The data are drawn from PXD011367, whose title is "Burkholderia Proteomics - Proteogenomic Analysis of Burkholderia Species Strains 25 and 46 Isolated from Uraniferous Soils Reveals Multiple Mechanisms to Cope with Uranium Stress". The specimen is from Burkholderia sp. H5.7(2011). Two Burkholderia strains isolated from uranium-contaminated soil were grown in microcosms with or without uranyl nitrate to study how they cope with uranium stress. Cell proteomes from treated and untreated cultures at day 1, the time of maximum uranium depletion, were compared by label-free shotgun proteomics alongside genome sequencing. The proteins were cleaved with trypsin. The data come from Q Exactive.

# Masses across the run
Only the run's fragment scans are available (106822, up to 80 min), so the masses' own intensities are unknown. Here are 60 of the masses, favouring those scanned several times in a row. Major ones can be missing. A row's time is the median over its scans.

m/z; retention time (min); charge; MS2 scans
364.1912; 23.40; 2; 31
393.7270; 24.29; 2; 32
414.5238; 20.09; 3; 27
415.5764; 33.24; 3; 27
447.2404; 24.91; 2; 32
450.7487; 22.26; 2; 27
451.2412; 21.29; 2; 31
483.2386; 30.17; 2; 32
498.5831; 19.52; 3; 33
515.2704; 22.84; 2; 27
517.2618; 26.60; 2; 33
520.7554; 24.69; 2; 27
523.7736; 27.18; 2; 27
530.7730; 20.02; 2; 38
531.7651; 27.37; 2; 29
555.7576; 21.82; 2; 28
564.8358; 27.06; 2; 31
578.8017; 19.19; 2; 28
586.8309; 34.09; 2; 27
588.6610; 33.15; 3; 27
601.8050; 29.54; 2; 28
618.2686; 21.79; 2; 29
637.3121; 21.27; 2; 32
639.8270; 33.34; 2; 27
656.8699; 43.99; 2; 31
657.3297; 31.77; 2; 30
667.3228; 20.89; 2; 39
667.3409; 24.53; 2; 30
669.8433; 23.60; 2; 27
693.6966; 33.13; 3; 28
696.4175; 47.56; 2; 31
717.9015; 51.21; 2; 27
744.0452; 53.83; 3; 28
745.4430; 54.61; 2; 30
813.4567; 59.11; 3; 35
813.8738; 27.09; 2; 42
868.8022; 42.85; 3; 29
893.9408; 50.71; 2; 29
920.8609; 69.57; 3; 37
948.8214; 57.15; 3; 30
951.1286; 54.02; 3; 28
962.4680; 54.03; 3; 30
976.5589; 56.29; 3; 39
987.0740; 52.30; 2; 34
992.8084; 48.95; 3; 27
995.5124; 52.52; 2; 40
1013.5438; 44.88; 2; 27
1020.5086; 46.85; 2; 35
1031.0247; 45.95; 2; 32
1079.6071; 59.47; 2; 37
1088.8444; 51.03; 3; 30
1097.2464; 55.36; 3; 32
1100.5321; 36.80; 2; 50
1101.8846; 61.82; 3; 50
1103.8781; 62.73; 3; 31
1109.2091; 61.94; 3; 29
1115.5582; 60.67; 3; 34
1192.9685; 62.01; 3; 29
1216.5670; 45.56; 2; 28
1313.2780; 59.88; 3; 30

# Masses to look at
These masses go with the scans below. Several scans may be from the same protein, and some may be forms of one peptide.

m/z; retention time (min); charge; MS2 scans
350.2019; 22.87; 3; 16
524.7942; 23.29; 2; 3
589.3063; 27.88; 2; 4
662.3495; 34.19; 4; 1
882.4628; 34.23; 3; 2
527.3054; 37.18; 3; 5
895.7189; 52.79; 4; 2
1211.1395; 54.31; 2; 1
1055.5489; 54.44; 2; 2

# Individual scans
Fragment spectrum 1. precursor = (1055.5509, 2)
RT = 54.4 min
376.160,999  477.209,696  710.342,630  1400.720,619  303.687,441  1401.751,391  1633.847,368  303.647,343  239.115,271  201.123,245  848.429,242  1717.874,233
Leading candidate: SIVDGTHPDLSVLSLVTHGY
ID confidence: probable
Lower-ranked matches: none in contention
From: Uncharacterized protein (BW685_28335, A0A1R1J5J4, Burkholderia ubonensis)
Annotation:
* 201.123 = b2
* 239.115 = int TH
* 376.160 = y3
* 477.209 = y4
* 710.342 = b7
* 848.429 = y16^2
* 1400.720 = y13
* 1633.847 = b16

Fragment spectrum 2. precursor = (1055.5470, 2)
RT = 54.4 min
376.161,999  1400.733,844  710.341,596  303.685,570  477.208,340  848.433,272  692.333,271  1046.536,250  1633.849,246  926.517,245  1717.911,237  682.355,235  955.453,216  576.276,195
The same precursor as scan 1 and at about the same time. Shared peaks include that scan's b7, b16, y3, y4, y13 and y16^2.
Leading candidate: SIVDGTHPDLSVLSLVTHGY
ID confidence: probable
Lower-ranked matches: none in contention
From: Uncharacterized protein (BW685_28335, A0A1R1J5J4, Burkholderia ubonensis)
Annotation:
* 376.161 = y3
* 477.208 = y4
* 576.276 = y5
* 692.333 = b7-H2O
* 710.341 = b7
* 848.433 = y16^2
* 1046.536 = parent-H2O^2
* 1400.733 = y13
* 1633.849 = b16

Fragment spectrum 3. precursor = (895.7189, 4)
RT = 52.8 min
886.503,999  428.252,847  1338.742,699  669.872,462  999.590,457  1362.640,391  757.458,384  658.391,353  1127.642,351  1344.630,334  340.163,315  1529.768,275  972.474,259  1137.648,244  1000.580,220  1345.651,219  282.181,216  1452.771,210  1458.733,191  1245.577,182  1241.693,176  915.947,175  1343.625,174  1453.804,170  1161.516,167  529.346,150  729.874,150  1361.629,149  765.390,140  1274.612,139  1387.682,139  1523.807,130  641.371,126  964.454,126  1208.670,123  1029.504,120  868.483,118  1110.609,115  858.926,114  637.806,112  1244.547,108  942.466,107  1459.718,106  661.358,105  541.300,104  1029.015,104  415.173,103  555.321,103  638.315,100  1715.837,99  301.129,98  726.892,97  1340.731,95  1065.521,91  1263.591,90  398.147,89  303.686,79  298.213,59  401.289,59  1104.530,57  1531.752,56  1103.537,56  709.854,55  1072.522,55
Leading candidate: not identified

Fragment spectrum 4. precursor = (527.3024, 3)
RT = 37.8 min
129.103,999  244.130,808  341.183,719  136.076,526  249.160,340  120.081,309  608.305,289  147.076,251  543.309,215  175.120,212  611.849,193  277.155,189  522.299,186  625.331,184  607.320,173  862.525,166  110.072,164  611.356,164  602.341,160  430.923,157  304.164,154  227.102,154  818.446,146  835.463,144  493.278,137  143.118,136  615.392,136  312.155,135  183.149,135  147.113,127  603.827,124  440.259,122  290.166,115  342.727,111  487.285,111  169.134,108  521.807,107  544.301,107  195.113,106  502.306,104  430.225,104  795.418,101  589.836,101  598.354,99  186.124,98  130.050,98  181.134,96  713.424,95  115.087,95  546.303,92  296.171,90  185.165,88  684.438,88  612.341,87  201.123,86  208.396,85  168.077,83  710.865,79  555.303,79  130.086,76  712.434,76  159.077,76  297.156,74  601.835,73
Leading candidate: QGKPVDPLKYLPPQ
ID confidence: probable
Lower-ranked matches: none in contention
From: LysM peptidoglycan-binding domain-containing protein (DPR02_14635, A0AAQ0FDZ8, Burkholderia cepacia)
Annotation:
* 130.050 = y1-NH3
* 136.076 = imm(Y)
* 147.076 = y1
* 168.077 = b2-H2O
* 186.124 = int GK
* 195.113 = int PP
* 227.102 = y2-NH3
* 244.130 = y2
* 249.160 = int YL-CO
* 277.155 = int YL
* 296.171 = b3-H2O
* 297.156 = b3-NH3
* 304.164 = b6-H2O^2
* 312.155 = int PVD
* 341.183 = y3
* 493.278 = b5-NH3
* 502.306 = int PLKY
* 555.303 = b10-NH3^2
* 607.320 = b6-H2O
* 608.305 = b6-NH3
* 611.356 = b11-H2O^2
* 611.849 = b11-NH3^2
* 625.331 = b6
* 818.446 = b8-NH3
* 835.463 = b8

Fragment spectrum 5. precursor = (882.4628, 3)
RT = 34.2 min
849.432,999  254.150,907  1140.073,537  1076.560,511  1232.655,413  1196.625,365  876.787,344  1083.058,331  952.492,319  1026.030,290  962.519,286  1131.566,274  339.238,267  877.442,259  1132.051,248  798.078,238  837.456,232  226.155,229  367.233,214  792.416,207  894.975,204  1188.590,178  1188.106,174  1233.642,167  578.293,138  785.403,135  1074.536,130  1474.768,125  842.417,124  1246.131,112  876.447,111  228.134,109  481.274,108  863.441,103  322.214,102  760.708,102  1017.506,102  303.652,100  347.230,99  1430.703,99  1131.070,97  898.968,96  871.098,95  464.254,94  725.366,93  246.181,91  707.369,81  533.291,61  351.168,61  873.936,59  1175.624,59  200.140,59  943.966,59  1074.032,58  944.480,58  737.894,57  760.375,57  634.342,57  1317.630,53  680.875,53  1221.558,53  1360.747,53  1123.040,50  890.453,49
Leading candidate: GPVLNNFDDTKNKGINIGGASGETVK
ID confidence: probable
Lower-ranked matches: none in contention
From: a variant or close relative of LysM peptidoglycan-binding domain-containing protein (DPR02_14635, A0AAQ0FDZ8, Burkholderia cepacia)
Annotation:
* 200.140 = int LN-CO
* 226.155 = a3
* 228.134 = int LN
* 246.181 = y2
* 254.150 = b3
* 339.238 = a4
* 347.230 = y3
* 367.233 = b4
* 464.254 = b5-NH3
* 481.274 = b5
* 533.291 = y5
* 578.293 = b6-NH3
* 725.366 = b7-NH3
* 798.078 = y23^3
* 837.456 = y17^2
* 876.447 = parent-H2O^3
* 876.787 = parent-NH3^3
* 894.975 = y18^2
* 943.966 = y19-NH3^2
* 952.492 = y19^2
* 1017.506 = y20-NH3^2
* 1026.030 = y20^2
* 1074.032 = y21-H2O^2
* 1074.536 = y21-NH3^2
* 1076.560 = b22-H2O^2
* 1083.058 = y21^2
* 1131.070 = y22-H2O^2
* 1131.566 = y22-NH3^2
* 1140.073 = y22^2
* 1188.106 = y23-NH3^2
* 1196.625 = y23^2
* 1246.131 = y24^2

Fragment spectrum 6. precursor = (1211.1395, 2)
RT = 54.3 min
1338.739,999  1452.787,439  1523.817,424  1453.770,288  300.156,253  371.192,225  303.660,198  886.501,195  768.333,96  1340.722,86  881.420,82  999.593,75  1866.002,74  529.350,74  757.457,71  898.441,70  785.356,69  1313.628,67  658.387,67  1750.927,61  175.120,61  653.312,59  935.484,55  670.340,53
Leading candidate: no reliable match

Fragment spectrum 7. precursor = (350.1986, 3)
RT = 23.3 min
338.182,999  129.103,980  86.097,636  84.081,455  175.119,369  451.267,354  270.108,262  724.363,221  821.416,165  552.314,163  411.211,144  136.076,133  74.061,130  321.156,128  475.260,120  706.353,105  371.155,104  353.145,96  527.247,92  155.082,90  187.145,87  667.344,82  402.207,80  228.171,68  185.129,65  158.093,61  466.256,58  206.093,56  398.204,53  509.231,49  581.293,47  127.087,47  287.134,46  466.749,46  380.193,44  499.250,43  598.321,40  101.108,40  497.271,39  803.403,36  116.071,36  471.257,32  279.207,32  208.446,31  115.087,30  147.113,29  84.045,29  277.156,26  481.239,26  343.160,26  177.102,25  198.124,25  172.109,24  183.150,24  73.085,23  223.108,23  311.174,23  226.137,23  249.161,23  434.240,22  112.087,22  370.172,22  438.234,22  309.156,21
Leading candidate: VKPGDTLYR
ID confidence: confident
Lower-ranked matches: none in contention
From: LysM peptidoglycan-binding domain-containing protein (DPR02_14635, A0AAQ0FDZ8, Burkholderia cepacia)
Annotation:
* 74.061 = imm(T)
* 84.081 = imm(K-NH3)
* 86.097 = imm(L/I)
* 101.108 = imm(K)
* 112.087 = imm(R-NH3)
* 127.087 = int PG-CO
* 136.076 = imm(Y)
* 155.082 = int PG
* 158.093 = y1-NH3
* 175.119 = y1
* 226.137 = y3^2
* 228.171 = b2
* 249.161 = int LY-CO
* 270.108 = int PGD
* 277.156 = int LY
* 321.156 = y2-NH3
* 338.182 = y2
* 371.155 = int PGDT
* 398.204 = int KPGD
* 402.207 = y7-H2O^2
* 411.211 = y7^2
* 434.240 = y3-NH3
* 451.267 = y3
* 466.256 = y8-H2O^2
* 466.749 = y8-NH3^2
* 475.260 = y8^2
* 497.271 = b5
* 552.314 = y4
* 581.293 = b6-NH3
* 598.321 = b6
* 667.344 = y5
* 706.353 = y6-H2O
* 724.363 = y6
* 803.403 = y7-H2O
* 821.416 = y7

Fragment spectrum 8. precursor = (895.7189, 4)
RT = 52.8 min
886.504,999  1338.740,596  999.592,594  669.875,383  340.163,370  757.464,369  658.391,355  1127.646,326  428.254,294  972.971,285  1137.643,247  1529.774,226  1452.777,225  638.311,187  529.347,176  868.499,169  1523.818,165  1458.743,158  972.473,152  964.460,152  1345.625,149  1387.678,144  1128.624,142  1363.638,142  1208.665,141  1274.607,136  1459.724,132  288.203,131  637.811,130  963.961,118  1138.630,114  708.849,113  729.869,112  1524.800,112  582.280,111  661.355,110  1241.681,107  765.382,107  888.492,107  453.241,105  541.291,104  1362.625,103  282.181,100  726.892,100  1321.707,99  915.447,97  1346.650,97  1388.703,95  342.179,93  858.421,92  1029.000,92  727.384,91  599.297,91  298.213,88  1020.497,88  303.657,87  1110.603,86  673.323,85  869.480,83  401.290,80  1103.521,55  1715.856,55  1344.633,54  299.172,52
Leading candidate: not identified

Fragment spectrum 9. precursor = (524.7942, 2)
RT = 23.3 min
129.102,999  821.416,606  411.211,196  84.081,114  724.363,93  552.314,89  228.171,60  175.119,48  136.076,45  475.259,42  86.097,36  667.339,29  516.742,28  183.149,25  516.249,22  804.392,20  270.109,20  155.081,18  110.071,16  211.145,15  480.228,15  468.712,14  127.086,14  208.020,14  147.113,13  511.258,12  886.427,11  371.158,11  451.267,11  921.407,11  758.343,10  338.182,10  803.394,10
The same neutral mass as scan 7, in a different charge state and at about the same time. Shared peaks include scan 7's y2, y3, y4, y5, y6, y7, y7^2 and y8^2.
Leading candidate: VKPGDTLYR
ID confidence: confident
Lower-ranked matches: none in contention
From: LysM peptidoglycan-binding domain-containing protein (DPR02_14635, A0AAQ0FDZ8, Burkholderia cepacia)
Annotation:
* 84.081 = imm(K-NH3)
* 86.097 = imm(L/I)
* 127.086 = int PG-CO
* 136.076 = imm(Y)
* 155.081 = int PG
* 175.119 = y1
* 211.145 = b2-NH3
* 228.171 = b2
* 270.109 = int PGD
* 338.182 = y2
* 371.158 = int PGDT
* 411.211 = y7^2
* 451.267 = y3
* 475.259 = y8^2
* 552.314 = y4
* 667.339 = y5
* 724.363 = y6
* 804.392 = y7-NH3
* 821.416 = y7

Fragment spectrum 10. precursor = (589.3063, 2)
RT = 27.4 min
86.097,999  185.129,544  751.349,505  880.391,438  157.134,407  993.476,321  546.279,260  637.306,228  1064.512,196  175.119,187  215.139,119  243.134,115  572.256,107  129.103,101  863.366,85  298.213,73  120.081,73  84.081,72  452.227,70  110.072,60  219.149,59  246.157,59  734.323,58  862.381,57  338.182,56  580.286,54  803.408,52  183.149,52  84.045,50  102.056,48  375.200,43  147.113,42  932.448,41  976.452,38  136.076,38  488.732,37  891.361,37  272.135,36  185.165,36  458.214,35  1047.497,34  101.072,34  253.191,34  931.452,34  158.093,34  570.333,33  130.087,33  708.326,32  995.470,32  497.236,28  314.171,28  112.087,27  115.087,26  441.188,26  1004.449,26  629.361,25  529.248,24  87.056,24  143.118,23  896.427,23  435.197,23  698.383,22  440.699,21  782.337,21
Leading candidate: IALENGQNYR
ID confidence: confident
Lower-ranked matches: none in contention
From: LysM peptidoglycan-binding domain-containing protein (DPR02_14635, A0AAQ0FDZ8, Burkholderia cepacia)
Annotation:
* 84.045 = imm(E-H2O)
* 86.097 = imm(L/I)
* 87.056 = imm(N)
* 101.072 = imm(Q)
* 102.056 = imm(E)
* 112.087 = imm(R-NH3)
* 136.076 = imm(Y)
* 157.134 = a2
* 158.093 = y1-NH3
* 175.119 = y1
* 185.129 = b2
* 215.139 = int LE-CO
* 243.134 = int LE
* 298.213 = b3
* 314.171 = int ALE
* 338.182 = y2
* 435.197 = y3-NH3
* 440.699 = y7^2
* 452.227 = y3
* 488.732 = y8-NH3^2
* 497.236 = y8^2
* 580.286 = y4
* 637.306 = y5
* 734.323 = y6-NH3
* 751.349 = y6
* 862.381 = y7-H2O
* 863.366 = y7-NH3
* 880.391 = y7
* 976.452 = y8-NH3
* 993.476 = y8
* 1064.512 = y9

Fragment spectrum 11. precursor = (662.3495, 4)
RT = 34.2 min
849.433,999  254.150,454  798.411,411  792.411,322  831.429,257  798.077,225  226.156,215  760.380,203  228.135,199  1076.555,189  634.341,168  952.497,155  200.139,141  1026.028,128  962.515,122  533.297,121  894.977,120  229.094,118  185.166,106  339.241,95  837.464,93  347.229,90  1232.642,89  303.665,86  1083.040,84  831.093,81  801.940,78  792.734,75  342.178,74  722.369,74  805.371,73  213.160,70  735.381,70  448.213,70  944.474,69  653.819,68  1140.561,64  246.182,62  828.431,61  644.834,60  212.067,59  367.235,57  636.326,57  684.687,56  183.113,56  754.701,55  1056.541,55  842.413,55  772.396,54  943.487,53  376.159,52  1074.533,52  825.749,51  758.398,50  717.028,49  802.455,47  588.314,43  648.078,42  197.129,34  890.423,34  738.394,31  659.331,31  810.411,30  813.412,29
Leading candidate: GPVLNNFDDTKNKGINIGGASGETVK as its M+1 isotope
ID confidence: probable
Lower-ranked matches: none in contention
From: a variant or close relative of LysM peptidoglycan-binding domain-containing protein (DPR02_14635, A0AAQ0FDZ8, Burkholderia cepacia)
Annotation:
* 226.156 = a3
* 228.135 = int IGG
* 246.182 = y2
* 254.150 = b3
* 339.241 = a4
* 342.178 = int LNN
* 347.229 = y3
* 367.235 = b4
* 533.297 = y5
* 722.369 = b13^2
* 760.380 = y22^3
* 798.077 = y23^3
* 798.411 = b15-H2O^2
* 831.093 = y24^3
* 831.429 = y24^3 isotope
* 837.464 = y17^2
* 894.977 = y18^2
* 943.487 = y19-H2O^2
* 952.497 = y19^2
* 1026.028 = y20^2
* 1074.533 = y21-NH3^2
* 1076.555 = b22-H2O^2
* 1083.040 = y21^2

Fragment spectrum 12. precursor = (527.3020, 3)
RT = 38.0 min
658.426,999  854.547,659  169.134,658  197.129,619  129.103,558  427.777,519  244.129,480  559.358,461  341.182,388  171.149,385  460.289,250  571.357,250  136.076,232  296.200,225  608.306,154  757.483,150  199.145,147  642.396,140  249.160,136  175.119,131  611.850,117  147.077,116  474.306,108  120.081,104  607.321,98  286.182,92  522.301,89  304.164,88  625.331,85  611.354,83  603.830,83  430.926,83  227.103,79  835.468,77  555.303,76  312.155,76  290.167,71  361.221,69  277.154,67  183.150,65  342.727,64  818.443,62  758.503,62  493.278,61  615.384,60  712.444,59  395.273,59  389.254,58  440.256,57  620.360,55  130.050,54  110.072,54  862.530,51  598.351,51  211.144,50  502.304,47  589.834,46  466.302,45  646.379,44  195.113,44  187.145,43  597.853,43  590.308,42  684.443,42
The same precursor as scan 4 and at about the same time. Shared peaks include scan 4's b6, b8, y1, y2 and y3.
Leading candidate: QGKPVDPLKYLPPQ
ID confidence: probable
Lower-ranked matches: none in contention
From: LysM peptidoglycan-binding domain-containing protein (DPR02_14635, A0AAQ0FDZ8, Burkholderia cepacia)
Annotation:
* 130.050 = y1-NH3
* 136.076 = imm(Y)
* 147.077 = y1
* 227.103 = y2-NH3
* 244.129 = y2
* 304.164 = b6-H2O^2
* 312.155 = int PVD
* 341.182 = y3
* 493.278 = b5-NH3
* 502.304 = int PLKY
* 555.303 = b10-NH3^2
* 607.321 = b6-H2O
* 608.306 = b6-NH3
* 611.354 = b11-H2O^2
* 611.850 = b11-NH3^2
* 615.384 = int PLKYL
* 620.360 = b11^2
* 625.331 = b6
* 712.444 = int PLKYLP
* 818.443 = b8-NH3
* 835.468 = b8

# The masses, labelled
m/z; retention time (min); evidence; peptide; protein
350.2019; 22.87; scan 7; VKPGDTLYR; LysM peptidoglycan-binding domain-containing protein (A0AAQ0FDZ8)
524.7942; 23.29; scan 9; VKPGDTLYR; LysM peptidoglycan-binding domain-containing protein (A0AAQ0FDZ8)
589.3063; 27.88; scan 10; IALENGQNYR; LysM peptidoglycan-binding domain-containing protein (A0AAQ0FDZ8)
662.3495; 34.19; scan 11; GPVLNNFDDTKNKGINIGGASGETVK as its M+1 isotope; a variant or close relative of LysM peptidoglycan-binding domain-containing protein (A0AAQ0FDZ8)
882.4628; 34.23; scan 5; GPVLNNFDDTKNKGINIGGASGETVK; a variant or close relative of LysM peptidoglycan-binding domain-containing protein (A0AAQ0FDZ8)
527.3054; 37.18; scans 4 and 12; QGKPVDPLKYLPPQ; LysM peptidoglycan-binding domain-containing protein (A0AAQ0FDZ8)
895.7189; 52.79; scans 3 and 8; unlabelled; -
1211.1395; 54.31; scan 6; unlabelled; -
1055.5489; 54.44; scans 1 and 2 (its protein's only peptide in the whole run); SIVDGTHPDLSVLSLVTHGY; Uncharacterized protein (A0A1R1J5J4) (rests on one peptide)

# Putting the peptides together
- Scans 4, 5, 7, 9, 10, 11 and 12: 4 peptides of LysM peptidoglycan-binding domain-containing protein (DPR02_14635, A0AAQ0FDZ8, Burkholderia cepacia) or of its close relatives.